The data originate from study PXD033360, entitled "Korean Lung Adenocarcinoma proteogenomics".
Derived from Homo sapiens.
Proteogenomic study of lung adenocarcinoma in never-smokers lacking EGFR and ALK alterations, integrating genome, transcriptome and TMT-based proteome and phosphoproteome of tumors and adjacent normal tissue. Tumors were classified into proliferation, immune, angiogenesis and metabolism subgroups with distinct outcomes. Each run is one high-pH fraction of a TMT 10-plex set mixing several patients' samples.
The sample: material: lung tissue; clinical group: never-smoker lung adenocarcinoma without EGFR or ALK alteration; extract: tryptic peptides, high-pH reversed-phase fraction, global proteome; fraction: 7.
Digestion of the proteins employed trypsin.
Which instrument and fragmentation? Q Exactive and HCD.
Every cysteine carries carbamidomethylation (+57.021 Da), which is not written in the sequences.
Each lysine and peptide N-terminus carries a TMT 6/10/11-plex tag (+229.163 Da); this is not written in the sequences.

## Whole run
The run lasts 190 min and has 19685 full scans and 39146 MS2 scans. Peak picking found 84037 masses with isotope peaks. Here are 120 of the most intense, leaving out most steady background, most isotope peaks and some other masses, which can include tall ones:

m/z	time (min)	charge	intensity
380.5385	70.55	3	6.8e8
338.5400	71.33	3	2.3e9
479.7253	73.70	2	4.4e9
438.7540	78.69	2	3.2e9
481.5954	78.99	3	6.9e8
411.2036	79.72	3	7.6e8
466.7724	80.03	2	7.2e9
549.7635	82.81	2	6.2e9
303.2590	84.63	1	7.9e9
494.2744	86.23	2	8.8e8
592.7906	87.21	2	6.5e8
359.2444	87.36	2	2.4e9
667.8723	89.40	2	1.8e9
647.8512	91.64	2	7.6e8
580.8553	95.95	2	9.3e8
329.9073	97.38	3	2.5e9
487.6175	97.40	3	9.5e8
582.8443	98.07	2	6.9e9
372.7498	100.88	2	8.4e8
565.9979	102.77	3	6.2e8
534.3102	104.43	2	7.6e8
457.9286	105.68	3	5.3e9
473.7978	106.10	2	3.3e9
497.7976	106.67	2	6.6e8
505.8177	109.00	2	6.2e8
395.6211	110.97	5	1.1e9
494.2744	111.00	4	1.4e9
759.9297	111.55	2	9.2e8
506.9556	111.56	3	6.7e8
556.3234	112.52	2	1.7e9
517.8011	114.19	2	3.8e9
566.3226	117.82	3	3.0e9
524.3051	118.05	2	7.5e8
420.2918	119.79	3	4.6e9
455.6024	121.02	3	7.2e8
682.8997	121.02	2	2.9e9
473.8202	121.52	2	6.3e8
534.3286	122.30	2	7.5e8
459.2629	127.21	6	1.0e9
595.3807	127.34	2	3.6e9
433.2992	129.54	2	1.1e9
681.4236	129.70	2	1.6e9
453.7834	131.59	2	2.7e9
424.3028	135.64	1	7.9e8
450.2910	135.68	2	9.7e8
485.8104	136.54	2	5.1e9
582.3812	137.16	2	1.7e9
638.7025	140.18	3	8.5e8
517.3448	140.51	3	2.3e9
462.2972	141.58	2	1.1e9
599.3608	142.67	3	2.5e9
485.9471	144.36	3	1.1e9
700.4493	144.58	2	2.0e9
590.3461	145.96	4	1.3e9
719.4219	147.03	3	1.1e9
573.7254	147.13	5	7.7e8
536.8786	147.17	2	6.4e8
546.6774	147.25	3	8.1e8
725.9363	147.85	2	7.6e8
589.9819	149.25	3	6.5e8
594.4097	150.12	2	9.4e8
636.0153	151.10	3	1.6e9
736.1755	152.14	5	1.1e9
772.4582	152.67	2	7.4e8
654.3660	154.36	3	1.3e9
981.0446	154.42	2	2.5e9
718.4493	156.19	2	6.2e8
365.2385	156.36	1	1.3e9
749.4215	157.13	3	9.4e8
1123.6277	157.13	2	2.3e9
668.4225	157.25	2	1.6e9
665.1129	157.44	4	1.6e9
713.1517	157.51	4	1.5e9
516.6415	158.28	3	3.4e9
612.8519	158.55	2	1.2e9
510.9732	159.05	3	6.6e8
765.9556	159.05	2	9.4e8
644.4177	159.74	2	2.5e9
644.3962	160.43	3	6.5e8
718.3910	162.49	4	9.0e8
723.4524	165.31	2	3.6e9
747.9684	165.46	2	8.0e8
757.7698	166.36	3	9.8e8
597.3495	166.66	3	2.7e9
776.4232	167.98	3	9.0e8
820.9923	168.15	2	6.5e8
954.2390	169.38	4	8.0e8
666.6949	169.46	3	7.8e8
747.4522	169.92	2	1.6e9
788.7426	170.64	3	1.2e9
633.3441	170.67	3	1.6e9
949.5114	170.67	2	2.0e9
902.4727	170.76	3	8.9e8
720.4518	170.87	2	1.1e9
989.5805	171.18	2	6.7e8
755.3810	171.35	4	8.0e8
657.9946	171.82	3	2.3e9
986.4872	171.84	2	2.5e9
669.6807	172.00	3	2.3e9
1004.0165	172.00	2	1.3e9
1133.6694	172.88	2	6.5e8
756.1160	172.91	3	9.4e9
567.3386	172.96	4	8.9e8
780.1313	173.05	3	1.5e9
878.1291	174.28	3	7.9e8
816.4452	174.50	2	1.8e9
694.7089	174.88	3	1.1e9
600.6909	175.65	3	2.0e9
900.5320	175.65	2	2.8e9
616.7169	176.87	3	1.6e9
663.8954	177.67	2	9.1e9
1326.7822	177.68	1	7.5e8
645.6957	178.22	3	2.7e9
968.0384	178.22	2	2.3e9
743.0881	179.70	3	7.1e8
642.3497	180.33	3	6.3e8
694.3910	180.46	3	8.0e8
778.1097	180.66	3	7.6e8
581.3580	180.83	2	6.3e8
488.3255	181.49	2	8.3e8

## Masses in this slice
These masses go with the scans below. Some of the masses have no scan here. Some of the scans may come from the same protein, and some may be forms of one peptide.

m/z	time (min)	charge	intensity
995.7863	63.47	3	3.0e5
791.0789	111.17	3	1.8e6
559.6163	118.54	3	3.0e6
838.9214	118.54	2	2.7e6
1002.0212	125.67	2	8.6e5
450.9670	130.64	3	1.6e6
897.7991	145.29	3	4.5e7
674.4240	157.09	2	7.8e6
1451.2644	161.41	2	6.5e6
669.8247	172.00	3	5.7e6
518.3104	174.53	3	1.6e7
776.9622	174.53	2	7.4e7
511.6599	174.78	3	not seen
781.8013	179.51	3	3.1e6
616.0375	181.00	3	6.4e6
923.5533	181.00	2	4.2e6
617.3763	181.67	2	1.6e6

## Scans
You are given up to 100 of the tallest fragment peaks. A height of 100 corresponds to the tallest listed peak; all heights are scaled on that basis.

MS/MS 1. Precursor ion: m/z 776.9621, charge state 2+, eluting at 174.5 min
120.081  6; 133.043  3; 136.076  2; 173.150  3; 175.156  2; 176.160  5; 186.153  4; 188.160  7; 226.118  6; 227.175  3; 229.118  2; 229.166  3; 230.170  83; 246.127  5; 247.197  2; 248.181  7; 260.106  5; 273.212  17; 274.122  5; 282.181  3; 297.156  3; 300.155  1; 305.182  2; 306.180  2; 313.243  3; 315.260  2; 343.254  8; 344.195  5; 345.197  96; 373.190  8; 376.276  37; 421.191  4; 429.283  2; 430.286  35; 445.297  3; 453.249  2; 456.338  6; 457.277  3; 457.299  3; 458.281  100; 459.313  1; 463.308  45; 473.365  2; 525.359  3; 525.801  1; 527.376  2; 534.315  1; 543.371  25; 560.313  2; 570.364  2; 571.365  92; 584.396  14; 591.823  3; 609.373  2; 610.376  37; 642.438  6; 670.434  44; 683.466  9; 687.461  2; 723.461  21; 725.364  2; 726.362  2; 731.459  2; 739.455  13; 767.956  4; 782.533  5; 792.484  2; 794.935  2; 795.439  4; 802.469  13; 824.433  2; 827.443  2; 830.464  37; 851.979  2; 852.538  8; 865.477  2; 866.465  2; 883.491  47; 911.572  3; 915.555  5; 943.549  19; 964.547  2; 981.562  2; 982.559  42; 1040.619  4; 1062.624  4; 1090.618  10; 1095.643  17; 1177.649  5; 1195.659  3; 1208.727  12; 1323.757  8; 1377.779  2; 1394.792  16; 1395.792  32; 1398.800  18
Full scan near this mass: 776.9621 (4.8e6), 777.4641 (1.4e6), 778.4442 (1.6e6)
Likeliest peptide: DLIVCLFSK, 99%
From: Unconventional myosin-Id (MYO1D, O94832)
Fragment ions: 376.276: y1; 463.308: y2; 610.376: y3; 723.461: y4; 883.491: y5; 982.559: y6; 1095.643: y7; 1208.727: y8; 345.197: b1; 458.281: b2; 571.365: b3; 670.434: b4; 830.464: b5; 943.549: b6; 1090.618: b7; 1177.649: b8; 445.297: y2-18; 865.477: y5-18; 866.465: y5-17; 964.547: y6-18; 430.286: a2; 543.371: a3; 642.438: a4; 802.469: a5; 915.555: a6; 1062.624: a7; 767.956: parent-18^2+; 227.175: int LI; 246.127: int CL-28; 260.106: int VC; 274.122: int CL; 373.190: int IVC; 421.191: int CLF; 120.081: F immonium; 133.043: C(cam) immonium; 230.170: whole tag

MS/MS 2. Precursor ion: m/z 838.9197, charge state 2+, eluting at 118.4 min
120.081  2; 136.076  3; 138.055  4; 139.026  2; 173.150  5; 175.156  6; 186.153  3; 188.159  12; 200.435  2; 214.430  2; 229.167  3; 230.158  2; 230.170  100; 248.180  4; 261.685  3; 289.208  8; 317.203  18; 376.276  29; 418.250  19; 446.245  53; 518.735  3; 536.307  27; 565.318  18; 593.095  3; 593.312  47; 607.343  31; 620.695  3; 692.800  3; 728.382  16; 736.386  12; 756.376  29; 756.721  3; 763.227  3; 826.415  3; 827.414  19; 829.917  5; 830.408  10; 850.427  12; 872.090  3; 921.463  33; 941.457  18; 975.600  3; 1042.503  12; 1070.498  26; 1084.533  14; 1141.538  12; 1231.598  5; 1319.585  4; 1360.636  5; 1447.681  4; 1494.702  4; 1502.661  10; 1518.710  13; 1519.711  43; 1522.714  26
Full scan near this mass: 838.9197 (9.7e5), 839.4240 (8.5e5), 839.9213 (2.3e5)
Likeliest peptide: SEFYANEACK, 99%
From: Acyl-coenzyme A thioesterase 2, mitochondrial (ACOT2, P49753) (or a close relative)
Fragment ions: 376.276: y1; 536.307: y2; 607.343: y3; 736.386: y4; 850.427: y5; 921.463: y6; 1084.533: y7; 1231.598: y8; 1360.636: y9; 317.203: b1; 446.245: b2; 593.312: b3; 756.376: b4; 827.414: b5; 941.457: b6; 1070.498: b7; 1141.538: b8; 289.208: a1; 418.250: a2; 565.318: a3; 728.382: a4; 1042.503: a7; 829.917: parent-18^2+; 830.408: parent-17^2+; 120.081: F immonium; 136.076: Y immonium; 230.170: whole tag

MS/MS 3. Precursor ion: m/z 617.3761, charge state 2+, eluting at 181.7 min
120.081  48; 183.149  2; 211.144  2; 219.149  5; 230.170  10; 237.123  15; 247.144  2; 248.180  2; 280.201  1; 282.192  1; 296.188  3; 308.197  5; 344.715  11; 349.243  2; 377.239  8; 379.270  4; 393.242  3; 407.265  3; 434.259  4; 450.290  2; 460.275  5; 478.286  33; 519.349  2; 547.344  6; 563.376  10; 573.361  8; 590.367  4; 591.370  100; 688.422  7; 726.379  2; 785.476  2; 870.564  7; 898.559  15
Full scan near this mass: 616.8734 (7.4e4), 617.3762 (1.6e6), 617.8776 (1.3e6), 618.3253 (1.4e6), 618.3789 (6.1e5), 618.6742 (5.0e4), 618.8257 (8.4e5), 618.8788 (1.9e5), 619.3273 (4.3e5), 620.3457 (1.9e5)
Likeliest peptide: FTLPPLVFA, 99%
From: Vacuolar protein sorting-associated protein 35 (VPS35, Q96QK1)
Fragment ions: 237.123: y2; 377.239: b1; 478.286: b2; 591.370: b3; 688.422: b4; 785.476: b5; 898.559: b6; 460.275: b2-18; 573.361: b3-18; 349.243: a1; 450.290: a2; 563.376: a3; 870.564: a6; 183.149: int LP-28; 211.144: int LP; 219.149: int VF-28; 247.144: int VF; 308.197: int LPP; 407.265: int PPLV; 120.081: F immonium; 230.170: whole tag

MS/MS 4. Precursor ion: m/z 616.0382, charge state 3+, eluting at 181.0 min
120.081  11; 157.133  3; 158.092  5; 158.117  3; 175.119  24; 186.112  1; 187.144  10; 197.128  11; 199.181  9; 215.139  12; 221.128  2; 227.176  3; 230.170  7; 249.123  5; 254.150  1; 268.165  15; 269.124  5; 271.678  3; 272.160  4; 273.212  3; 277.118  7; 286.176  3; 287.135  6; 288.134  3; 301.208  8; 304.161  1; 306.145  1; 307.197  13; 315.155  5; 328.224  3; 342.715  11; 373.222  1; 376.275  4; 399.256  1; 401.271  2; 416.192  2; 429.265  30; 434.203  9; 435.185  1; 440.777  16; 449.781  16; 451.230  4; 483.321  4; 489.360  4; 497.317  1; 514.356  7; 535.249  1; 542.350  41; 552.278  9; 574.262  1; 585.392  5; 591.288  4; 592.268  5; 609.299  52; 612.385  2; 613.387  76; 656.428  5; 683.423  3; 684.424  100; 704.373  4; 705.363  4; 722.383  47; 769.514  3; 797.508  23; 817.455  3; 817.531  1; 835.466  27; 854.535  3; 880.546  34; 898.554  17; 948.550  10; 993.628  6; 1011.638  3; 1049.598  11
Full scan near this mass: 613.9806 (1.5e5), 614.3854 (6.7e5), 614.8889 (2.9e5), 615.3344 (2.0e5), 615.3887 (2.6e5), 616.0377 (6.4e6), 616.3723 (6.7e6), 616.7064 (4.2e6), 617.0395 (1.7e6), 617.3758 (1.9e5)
Likeliest peptide: AQLAAITLIIGTFER, 99%
From: Vacuolar protein sorting-associated protein 35 (VPS35, Q96QK1)
Fragment ions: 175.119: y1; 304.161: y2; 451.230: y3; 552.278: y4; 609.299: y5; 722.383: y6; 835.466: y7; 948.550: y8; 1049.598: y9; 301.208: b1; 429.265: b2; 542.350: b3; 613.387: b4; 684.424: b5; 797.508: b6; 898.554: b7; 1011.638: b8; 158.092: y1-17; 287.135: y2-17; 434.203: y3-17; 535.249: y4-17; 591.288: y5-18; 592.268: y5-17; 704.373: y6-18; 705.363: y6-17; 817.455: y7-18; 880.546: b7-18; 993.628: b8-18; 273.212: a1; 401.271: a2; 514.356: a3; 585.392: a4; 656.428: a5; 769.514: a6; 187.144: int IT-28; 197.128: int IT-18; 199.181: int LI-28; 215.139: int IT; 221.128: int TF-28; 227.176: int LI; 249.123: int TF; 254.150: int IGT-18; 268.165: int AIT-18; 272.160: int IGT; 277.118: int FE; 286.176: int AIT; 288.134: int GTF-18; 306.145: int GTF; 328.224: int ITL; 435.185: int GTFE; 120.081: F immonium; 230.170: whole tag

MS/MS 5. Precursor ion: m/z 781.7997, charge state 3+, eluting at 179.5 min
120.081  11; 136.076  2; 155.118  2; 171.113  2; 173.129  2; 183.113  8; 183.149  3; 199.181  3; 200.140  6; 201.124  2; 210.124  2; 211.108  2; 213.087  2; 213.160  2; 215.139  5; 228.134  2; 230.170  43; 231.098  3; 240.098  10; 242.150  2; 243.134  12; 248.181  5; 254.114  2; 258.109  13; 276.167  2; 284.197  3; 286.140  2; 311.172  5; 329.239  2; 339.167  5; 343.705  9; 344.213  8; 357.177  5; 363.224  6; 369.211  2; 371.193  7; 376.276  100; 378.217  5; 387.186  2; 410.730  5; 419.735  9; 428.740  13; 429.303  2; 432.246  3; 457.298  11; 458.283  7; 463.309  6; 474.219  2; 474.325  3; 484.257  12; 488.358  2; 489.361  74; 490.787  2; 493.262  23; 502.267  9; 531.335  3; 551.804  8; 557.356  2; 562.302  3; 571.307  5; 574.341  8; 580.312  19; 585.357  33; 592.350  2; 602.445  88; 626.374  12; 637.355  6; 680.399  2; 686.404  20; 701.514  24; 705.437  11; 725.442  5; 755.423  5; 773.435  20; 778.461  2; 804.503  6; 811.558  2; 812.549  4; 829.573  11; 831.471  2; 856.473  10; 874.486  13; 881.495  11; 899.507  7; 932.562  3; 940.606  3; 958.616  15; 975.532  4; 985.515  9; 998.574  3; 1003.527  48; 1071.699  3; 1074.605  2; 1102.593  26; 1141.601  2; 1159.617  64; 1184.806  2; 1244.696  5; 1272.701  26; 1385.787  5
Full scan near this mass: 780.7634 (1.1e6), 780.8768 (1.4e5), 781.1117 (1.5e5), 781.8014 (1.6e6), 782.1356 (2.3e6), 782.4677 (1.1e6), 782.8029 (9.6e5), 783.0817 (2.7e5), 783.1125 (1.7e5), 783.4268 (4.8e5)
Likeliest peptide: NLQTSTEVGLIEQVLLK, 99%
From: Neurobeachin (NBEA, Q8NFP9)
Fragment ions: 376.276: y1; 489.361: y2; 602.445: y3; 701.514: y4; 829.573: y5; 958.616: y6; 1071.699: y7; 344.213: b1; 457.298: b2; 585.357: b3; 686.404: b4; 773.435: b5; 874.486: b6; 1003.527: b7; 1102.593: b8; 1159.617: b9; 1272.701: b10; 1385.787: b11; 812.549: y5-17; 940.606: y6-18; 755.423: b5-18; 856.473: b6-18; 985.515: b7-18; 1141.601: b9-18; 429.303: a2; 975.532: a7; 1074.605: a8; 171.113: int GL; 200.140: int QV-28; 213.087: int TE-18; 213.160: int VL; 215.139: int IE-28; 228.134: int QV; 231.098: int TE; 240.098: int EQ-18; 242.150: int LQ; 243.134: int IE; 258.109: int EQ; 284.197: int GLI; 286.140: int EVG; 339.167: int EQV-18; 357.177: int EQV; 371.193: int IEQ; 387.186: int TEVG; 230.170: whole tag

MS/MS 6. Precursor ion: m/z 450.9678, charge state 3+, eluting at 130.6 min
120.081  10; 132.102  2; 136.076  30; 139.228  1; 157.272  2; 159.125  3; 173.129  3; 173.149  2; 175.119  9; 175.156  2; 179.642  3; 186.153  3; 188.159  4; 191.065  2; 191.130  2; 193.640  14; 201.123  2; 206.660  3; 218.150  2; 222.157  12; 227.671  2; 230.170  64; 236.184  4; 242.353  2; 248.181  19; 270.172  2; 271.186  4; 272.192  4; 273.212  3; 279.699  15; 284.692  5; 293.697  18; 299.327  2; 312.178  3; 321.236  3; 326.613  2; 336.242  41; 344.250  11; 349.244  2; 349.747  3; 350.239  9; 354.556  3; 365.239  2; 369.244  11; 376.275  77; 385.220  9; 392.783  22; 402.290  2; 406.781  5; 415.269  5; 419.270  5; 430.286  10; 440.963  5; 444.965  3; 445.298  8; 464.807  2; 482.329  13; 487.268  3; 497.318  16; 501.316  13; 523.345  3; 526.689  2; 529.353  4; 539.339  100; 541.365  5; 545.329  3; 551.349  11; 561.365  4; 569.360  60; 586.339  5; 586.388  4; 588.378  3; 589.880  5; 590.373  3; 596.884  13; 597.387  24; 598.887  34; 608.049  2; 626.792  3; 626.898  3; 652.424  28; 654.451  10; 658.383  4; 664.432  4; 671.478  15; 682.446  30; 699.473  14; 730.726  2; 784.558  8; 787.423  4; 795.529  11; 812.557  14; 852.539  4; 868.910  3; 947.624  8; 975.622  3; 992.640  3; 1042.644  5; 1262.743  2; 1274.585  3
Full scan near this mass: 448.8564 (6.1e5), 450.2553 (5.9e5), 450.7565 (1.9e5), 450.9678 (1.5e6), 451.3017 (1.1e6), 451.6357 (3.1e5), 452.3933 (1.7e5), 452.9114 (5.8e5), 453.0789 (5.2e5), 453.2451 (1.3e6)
Likeliest peptide: RLSLLYK, 99%
From: Interferon-induced protein 44 (IFI44, Q8TCB0)
Fragment ions: 376.275: y1; 539.339: y2; 270.172: y2^2+; 652.424: y3; 852.539: y5; 193.640: b1^2+; 586.388: b3; 293.697: b3^2+; 699.473: b4; 350.239: b4^2+; 812.557: b5; 406.781: b5^2+; 975.622: b6; 482.329: b2-17; 569.360: b3-17; 284.692: b3-18^2+; 682.446: b4-17; 795.529: b5-17; 671.478: a4; 784.558: a5; 947.624: a6; 444.965: parent-18^3+; 173.129: int LS-28; 201.123: int LS; 136.076: Y immonium; 230.170: whole tag

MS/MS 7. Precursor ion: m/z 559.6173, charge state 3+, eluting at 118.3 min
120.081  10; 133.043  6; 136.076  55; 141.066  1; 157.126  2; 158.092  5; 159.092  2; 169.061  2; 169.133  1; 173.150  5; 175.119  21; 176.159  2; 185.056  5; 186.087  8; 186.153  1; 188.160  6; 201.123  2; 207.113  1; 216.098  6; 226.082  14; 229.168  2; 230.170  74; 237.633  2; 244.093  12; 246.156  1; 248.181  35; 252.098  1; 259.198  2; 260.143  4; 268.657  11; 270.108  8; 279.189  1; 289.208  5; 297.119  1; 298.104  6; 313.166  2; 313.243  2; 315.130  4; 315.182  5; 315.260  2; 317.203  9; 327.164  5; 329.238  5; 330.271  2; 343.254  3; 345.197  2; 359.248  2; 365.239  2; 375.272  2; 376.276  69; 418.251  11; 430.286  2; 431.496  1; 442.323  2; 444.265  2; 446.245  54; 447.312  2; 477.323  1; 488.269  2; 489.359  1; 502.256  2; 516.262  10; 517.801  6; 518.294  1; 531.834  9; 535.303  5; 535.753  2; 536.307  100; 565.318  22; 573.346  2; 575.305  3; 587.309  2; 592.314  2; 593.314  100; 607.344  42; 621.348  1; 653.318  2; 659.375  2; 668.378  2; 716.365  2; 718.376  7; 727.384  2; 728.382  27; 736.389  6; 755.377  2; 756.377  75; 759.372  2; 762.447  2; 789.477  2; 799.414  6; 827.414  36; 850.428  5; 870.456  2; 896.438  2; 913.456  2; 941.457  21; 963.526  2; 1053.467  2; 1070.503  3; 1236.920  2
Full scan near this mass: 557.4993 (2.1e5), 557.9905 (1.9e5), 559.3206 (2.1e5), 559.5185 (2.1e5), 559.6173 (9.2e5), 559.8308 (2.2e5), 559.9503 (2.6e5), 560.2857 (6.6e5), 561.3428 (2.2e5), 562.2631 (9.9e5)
Same neutral mass as scan 2, at another charge and at about the same time. Shared peaks include that scan's b5, b6, b7, y1, y2, y3, y4 and y5.
Likeliest peptide: SEFYANEACK, 99%
From: Acyl-coenzyme A thioesterase 2, mitochondrial (ACOT2, P49753) (or a close relative)
Fragment ions: 376.276: y1; 536.307: y2; 268.657: y2^2+; 607.344: y3; 736.389: y4; 850.428: y5; 317.203: b1; 446.245: b2; 593.314: b3; 756.377: b4; 827.414: b5; 941.457: b6; 1070.503: b7; 359.248: y1-17; 518.294: y2-18; 260.143: y2-17^2+; 718.376: y4-18; 575.305: b3-18; 1053.467: b7-17; 289.208: a1; 418.251: a2; 565.318: a3; 728.382: a4; 799.414: a5; 913.456: a6; 158.092: int AN-28; 186.087: int AN; 216.098: int NE-28; 226.082: int NE-18; 244.093: int NE; 297.119: int ANE-18; 315.130: int ANE; 120.081: F immonium; 133.043: C(cam) immonium; 136.076: Y immonium; 230.170: whole tag

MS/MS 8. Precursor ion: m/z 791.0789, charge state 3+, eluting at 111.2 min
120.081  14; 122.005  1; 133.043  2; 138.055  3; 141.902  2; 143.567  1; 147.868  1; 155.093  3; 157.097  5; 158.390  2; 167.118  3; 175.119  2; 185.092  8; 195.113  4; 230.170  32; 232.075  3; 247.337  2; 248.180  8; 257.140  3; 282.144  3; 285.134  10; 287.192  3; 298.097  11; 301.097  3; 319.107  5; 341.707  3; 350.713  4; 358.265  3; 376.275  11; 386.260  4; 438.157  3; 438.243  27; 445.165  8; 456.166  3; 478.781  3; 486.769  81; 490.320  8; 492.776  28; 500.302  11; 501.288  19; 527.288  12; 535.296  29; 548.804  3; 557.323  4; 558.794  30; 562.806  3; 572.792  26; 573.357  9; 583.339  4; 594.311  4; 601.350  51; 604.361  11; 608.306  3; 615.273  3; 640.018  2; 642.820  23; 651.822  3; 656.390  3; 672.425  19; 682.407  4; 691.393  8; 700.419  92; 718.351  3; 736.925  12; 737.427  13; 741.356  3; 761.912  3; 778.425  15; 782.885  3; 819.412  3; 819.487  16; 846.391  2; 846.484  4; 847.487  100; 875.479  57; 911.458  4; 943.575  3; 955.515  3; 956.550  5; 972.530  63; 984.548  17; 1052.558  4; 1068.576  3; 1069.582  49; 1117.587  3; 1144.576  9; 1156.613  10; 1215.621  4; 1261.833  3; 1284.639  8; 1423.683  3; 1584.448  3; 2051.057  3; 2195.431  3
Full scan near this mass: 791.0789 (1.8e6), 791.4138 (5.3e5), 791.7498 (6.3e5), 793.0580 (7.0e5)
Likeliest peptide: GVNTVFHCASPPPSSNNK, 99%
From: Sterol-4-alpha-carboxylate 3-dehydrogenase, decarboxylating (NSDHL, Q15738)
Fragment ions: 376.275: y1; 490.320: y2; 604.361: y3; 691.393: y4; 778.425: y5; 875.479: y6; 438.243: y6^2+; 972.530: y7; 486.769: y7^2+; 1069.582: y8; 535.296: y8^2+; 1156.613: y9; 287.192: b1; 386.260: b2; 500.302: b3; 601.350: b4; 700.419: b5; 847.487: b6; 984.548: b7; 492.776: b7^2+; 1144.576: b8; 572.792: b8^2+; 1215.621: b9; 608.306: b9^2+; 651.822: b10^2+; 1052.558: y8-17; 583.339: b4-18; 682.407: b5-18; 1284.639: b10-18; 642.820: b10-18^2+; 358.265: a2; 573.357: a4; 672.425: a5; 819.487: a6; 956.550: a7; 157.097: int SP-28; 167.118: int PP-28; 185.092: int SP; 195.113: int PP; 232.075: int CA; 257.140: int FH-28; 282.144: int SPP; 285.134: int FH; 298.097: int HC; 301.097: int CAS-18; 319.107: int CAS; 445.165: int FHC; 456.166: int HCAS; 120.081: F immonium; 133.043: C(cam) immonium; 230.170: whole tag

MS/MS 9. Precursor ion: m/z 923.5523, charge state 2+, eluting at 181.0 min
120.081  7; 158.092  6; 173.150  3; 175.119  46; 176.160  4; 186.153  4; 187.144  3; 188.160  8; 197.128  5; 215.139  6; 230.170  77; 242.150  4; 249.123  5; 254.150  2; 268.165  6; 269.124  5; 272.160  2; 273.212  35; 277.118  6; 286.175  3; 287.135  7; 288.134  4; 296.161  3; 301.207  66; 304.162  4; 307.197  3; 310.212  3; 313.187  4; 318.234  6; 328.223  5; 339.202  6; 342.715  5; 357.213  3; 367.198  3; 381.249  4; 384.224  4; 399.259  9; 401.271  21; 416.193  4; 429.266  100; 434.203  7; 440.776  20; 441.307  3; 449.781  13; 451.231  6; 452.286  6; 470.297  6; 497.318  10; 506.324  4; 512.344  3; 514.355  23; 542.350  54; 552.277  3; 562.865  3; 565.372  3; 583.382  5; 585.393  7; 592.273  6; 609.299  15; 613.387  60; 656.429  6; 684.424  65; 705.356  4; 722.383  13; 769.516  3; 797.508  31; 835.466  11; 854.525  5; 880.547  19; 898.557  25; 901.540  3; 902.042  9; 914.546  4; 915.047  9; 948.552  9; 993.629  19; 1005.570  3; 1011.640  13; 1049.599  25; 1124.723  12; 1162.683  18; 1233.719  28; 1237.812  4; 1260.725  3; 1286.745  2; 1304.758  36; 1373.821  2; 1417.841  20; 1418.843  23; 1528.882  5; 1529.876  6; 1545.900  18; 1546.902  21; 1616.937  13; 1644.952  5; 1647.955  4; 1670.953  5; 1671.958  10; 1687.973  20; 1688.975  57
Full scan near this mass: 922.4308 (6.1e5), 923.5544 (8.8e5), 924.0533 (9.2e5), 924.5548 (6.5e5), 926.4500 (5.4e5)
The same neutral mass as scan 4, in a different charge state and at about the same time. The peaks in common include scan 4's y2, y3, y4, y5, y6, y7, y8 and y9.
Likeliest peptide: AQLAAITLIIGTFER, 99%
From: Vacuolar protein sorting-associated protein 35 (VPS35, Q96QK1)
Fragment ions: 175.119: y1; 304.162: y2; 451.231: y3; 552.277: y4; 609.299: y5; 722.383: y6; 835.466: y7; 948.552: y8; 1049.599: y9; 1162.683: y10; 1233.719: y11; 1304.758: y12; 1417.841: y13; 1545.900: y14; 301.207: b1; 429.266: b2; 542.350: b3; 613.387: b4; 684.424: b5; 797.508: b6; 898.557: b7; 1011.640: b8; 1124.723: b9; 1237.812: b10; 158.092: y1-17; 287.135: y2-17; 434.203: y3-17; 592.273: y5-17; 705.356: y6-17; 1286.745: y12-18; 1528.882: y14-17; 880.547: b7-18; 993.629: b8-18; 273.212: a1; 401.271: a2; 514.355: a3; 585.393: a4; 656.429: a5; 769.516: a6; 914.546: parent-18^2+; 915.047: parent-17^2+; 187.144: int IT-28; 197.128: int IT-18; 215.139: int IT; 242.150: int QL; 249.123: int TF; 254.150: int IGT-18; 268.165: int AIT-18; 272.160: int IGT; 277.118: int FE; 286.175: int AIT; 310.212: int ITL-18; 313.187: int QLA; 328.223: int ITL; 357.213: int AAIT; 384.224: int QLAA; 399.259: int AITL; 441.307: int ITLI; 120.081: F immonium; 230.170: whole tag; 1418.843: y13 13C; 1529.876: y14-17 13C; 1546.902: y14 13C

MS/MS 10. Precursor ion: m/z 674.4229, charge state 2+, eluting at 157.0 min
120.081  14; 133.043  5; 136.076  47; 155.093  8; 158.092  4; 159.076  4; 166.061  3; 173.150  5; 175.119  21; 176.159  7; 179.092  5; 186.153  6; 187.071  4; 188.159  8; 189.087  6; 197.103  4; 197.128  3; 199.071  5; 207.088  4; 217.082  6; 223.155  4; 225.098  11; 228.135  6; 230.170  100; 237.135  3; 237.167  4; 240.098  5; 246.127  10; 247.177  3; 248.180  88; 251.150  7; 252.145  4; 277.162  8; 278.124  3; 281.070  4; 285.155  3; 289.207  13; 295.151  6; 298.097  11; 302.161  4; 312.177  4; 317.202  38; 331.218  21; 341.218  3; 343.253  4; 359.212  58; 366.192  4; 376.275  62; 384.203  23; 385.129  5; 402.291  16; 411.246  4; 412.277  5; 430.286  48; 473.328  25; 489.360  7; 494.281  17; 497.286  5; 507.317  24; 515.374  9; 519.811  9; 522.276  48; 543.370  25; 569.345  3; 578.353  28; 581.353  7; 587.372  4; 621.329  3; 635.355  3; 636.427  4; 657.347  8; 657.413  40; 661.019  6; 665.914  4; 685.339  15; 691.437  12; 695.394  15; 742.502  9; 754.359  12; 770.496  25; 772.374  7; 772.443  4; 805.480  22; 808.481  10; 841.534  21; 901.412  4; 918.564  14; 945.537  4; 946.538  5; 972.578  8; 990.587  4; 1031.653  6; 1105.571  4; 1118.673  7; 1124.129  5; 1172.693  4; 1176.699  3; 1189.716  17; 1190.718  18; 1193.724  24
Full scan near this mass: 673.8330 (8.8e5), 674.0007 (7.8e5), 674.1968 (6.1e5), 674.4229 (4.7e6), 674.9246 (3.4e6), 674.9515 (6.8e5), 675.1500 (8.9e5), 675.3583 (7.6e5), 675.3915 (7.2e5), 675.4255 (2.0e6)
Likeliest peptide: SLINLAMK, 99%
From: Vacuolar protein sorting-associated protein 35 (VPS35, Q96QK1)
Fragment ions: 376.275: y1; 507.317: y2; 578.353: y3; 691.437: y4; 805.480: y5; 918.564: y6; 1031.653: y7; 317.202: b1; 430.286: b2; 543.370: b3; 657.413: b4; 770.496: b5; 841.534: b6; 972.578: b7; 412.277: b2-18; 289.207: a1; 402.291: a2; 515.374: a3; 742.502: a5; 665.914: parent-17^2+; 341.218: int LIN; 230.170: whole tag

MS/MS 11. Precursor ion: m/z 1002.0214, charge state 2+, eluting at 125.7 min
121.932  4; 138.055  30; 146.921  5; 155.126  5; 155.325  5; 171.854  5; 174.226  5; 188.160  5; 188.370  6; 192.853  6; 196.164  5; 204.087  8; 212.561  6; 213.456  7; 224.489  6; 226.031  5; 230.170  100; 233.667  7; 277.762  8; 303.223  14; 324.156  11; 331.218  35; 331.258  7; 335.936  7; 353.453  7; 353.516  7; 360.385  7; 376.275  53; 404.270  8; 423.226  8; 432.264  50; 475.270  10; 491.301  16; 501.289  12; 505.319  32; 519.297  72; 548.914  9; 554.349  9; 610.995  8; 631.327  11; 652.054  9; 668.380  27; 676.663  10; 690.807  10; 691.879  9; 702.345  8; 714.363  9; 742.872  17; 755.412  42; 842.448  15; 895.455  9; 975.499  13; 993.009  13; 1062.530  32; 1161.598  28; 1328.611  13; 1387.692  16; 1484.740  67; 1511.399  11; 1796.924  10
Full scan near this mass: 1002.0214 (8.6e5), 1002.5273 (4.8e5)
Likeliest peptide: TTSPPEVSGYSYEK, 99%
From: Microtubule-associated protein 1B (MAP1B, P46821)
Fragment ions: 376.275: y1; 505.319: y2; 668.380: y3; 755.412: y4; 975.499: y6; 1062.530: y7; 1161.598: y8; 1387.692: y10; 1484.740: y11; 742.872: y11^2+; 331.218: b1; 432.264: b2; 519.297: b3; 842.448: b6; 501.289: b3-18; 303.223: a1; 404.270: a2; 491.301: a3; 993.009: parent-18^2+; 324.156: int PPE; 423.226: int PPEV; 230.170: whole tag

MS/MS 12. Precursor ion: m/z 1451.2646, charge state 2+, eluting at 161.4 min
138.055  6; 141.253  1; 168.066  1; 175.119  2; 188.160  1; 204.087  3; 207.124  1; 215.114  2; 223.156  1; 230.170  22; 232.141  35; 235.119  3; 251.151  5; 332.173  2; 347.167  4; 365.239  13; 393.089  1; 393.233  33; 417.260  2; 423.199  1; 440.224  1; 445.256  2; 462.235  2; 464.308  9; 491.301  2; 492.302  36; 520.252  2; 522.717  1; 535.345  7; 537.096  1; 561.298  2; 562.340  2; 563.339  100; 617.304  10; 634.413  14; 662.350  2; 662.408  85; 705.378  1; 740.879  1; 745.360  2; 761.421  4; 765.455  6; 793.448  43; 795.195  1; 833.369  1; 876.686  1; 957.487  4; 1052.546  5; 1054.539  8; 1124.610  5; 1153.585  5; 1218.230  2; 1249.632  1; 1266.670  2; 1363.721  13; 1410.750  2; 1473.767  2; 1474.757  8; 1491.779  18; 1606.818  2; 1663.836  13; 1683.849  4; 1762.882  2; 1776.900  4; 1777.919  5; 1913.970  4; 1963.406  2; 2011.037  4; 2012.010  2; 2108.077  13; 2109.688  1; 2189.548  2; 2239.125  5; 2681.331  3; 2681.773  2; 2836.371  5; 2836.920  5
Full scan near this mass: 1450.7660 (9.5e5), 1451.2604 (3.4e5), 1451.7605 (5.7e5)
Likeliest peptide: YVAVMPPHIGDQPLTGAYTVTLDGR via the M+1 peak, 99%
From: Flavin reductase (NADPH) (BLVRB, P30043)
Fragment ions: 175.119: y1; 232.141: y2; 347.167: y3; 561.298: y5; 761.421: y7; 1052.546: y10; 1153.585: y11; 1266.670: y12; 1363.721: y13; 1491.779: y14; 1606.818: y15; 1663.836: y16; 1776.900: y17; 1913.970: y18; 957.487: y18^2+; 2011.037: y19; 2108.077: y20; 1054.539: y20^2+; 2239.125: y21; 393.233: b1; 492.302: b2; 563.339: b3; 662.408: b4; 793.448: b5; 1124.610: b8; 215.114: y2-17; 1249.632: y12-17; 1473.767: y14-18; 1474.757: y14-17; 365.239: a1; 464.308: a2; 535.345: a3; 634.413: a4; 765.455: a5; 207.124: int PH-28; 223.156: int HI-28; 235.119: int PH; 251.151: int HI; 332.173: int PPH; 423.199: int HIGD; 445.256: int PPHI; 520.252: int PHIGD; 617.304: int PPHIGD; 230.170: whole tag; 1777.919: y17 13C

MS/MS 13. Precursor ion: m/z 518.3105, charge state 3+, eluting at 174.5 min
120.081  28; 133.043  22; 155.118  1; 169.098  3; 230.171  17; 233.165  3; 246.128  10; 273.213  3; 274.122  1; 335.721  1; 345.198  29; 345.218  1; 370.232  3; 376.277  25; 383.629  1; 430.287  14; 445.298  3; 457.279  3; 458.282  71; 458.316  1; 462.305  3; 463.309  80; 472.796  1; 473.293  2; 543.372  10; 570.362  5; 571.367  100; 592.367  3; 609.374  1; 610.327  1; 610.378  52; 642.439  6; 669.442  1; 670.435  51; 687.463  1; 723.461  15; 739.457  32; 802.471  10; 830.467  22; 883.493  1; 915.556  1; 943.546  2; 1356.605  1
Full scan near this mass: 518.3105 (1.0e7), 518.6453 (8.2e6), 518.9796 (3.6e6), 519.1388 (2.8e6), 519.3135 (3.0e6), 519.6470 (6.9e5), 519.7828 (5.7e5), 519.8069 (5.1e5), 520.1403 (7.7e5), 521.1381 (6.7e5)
The same neutral mass as scan 1, at another charge and at about the same time. Recurring here: that scan's b4, b5, b6, y1, y2, y3, y4 and y5.
Likeliest peptide: DLIVCLFSK, 99%
From: Unconventional myosin-Id (MYO1D, O94832)
Fragment ions: 376.277: y1; 463.309: y2; 610.378: y3; 723.461: y4; 883.493: y5; 345.198: b1; 458.282: b2; 571.367: b3; 670.435: b4; 830.467: b5; 943.546: b6; 445.298: y2-18; 592.367: y3-18; 430.287: a2; 543.372: a3; 642.439: a4; 802.471: a5; 915.556: a6; 246.128: int CL-28; 274.122: int CL; 120.081: F immonium; 133.043: C(cam) immonium; 230.171: whole tag

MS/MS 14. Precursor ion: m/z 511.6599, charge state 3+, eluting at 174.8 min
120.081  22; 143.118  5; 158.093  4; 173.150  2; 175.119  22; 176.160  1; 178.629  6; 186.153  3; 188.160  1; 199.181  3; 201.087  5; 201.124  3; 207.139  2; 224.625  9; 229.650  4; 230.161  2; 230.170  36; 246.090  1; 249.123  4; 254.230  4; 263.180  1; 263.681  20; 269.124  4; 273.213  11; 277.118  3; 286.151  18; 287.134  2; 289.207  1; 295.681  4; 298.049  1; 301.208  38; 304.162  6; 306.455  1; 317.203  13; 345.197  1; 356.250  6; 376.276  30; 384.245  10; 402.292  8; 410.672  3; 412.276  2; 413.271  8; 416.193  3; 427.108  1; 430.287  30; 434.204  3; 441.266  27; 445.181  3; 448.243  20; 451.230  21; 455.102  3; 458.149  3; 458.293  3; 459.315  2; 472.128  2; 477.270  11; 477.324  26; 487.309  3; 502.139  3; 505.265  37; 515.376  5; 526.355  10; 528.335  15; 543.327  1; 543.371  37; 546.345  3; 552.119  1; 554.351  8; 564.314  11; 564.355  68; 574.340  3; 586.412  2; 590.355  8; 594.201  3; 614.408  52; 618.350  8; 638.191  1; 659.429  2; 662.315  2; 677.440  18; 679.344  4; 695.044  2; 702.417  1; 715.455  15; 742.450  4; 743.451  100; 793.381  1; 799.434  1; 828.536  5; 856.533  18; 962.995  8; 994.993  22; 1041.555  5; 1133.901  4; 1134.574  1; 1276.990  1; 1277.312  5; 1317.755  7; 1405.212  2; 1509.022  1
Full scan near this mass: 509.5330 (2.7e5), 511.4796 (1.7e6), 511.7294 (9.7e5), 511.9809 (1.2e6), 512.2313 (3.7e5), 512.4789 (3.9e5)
Likeliest peptide: SIIAELLSTK, 99%
From: Unconventional myosin-Id (MYO1D, O94832)
Fragment ions: 376.276: y1; 477.324: y2; 564.355: y3; 677.440: y4; 317.203: b1; 430.287: b2; 543.371: b3; 614.408: b4; 743.451: b5; 856.533: b6; 459.315: y2-18; 230.161: y2-18^2+; 546.345: y3-18; 659.429: y4-18; 412.276: b2-18; 289.207: a1; 402.292: a2; 515.376: a3; 586.412: a4; 715.455: a5; 828.536: a6; 201.087: int AE; 201.124: int LS; 230.170: whole tag

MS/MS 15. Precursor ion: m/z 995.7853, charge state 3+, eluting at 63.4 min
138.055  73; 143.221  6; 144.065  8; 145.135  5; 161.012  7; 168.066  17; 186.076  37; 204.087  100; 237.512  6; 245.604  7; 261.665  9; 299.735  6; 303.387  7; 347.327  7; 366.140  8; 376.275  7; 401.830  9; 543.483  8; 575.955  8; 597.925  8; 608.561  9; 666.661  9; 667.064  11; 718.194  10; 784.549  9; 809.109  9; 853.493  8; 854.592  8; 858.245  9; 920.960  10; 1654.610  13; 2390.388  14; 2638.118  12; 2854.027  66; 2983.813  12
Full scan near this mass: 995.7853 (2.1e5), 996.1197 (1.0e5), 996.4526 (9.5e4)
Likeliest peptide: unassigned

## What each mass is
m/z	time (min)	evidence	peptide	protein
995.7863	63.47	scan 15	unknown	-
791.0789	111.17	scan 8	GVNTVFHCASPPPSSNNK	NSDHL
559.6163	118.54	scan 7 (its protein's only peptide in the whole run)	SEFYANEACK	ACOT2 (or a close relative) (rests on one peptide)
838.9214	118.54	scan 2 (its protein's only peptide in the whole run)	SEFYANEACK	ACOT2 (or a close relative) (rests on one peptide)
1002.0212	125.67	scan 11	TTSPPEVSGYSYEK	MAP1B
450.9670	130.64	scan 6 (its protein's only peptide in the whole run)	RLSLLYK	IFI44 (rests on one peptide)
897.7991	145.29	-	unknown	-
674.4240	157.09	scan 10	SLINLAMK	VPS35
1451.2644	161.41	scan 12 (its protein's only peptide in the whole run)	YVAVMPPHIGDQPLTGAYTVTLDGR via the M+1 peak	BLVRB (rests on one peptide)
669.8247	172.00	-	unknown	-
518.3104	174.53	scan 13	DLIVCLFSK	MYO1D
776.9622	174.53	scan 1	DLIVCLFSK	MYO1D
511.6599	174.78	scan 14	SIIAELLSTK	MYO1D
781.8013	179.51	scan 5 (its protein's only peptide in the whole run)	NLQTSTEVGLIEQVLLK	NBEA (rests on one peptide)
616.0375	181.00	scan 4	AQLAAITLIIGTFER	VPS35
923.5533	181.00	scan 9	AQLAAITLIIGTFER	VPS35
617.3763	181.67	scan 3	FTLPPLVFA	VPS35

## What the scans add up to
- Scans 1, 13 and 14: 2 peptides of Unconventional myosin-Id (MYO1D, O94832). These scans cover residues 298-307 and 926-934 of its 1006 residues.
- Scans 3, 4, 9 and 10: 3 peptides of Vacuolar protein sorting-associated protein 35 (VPS35, Q96QK1). These scans cover residues 353-360, 527-535 and 623-637 of its 796 residues.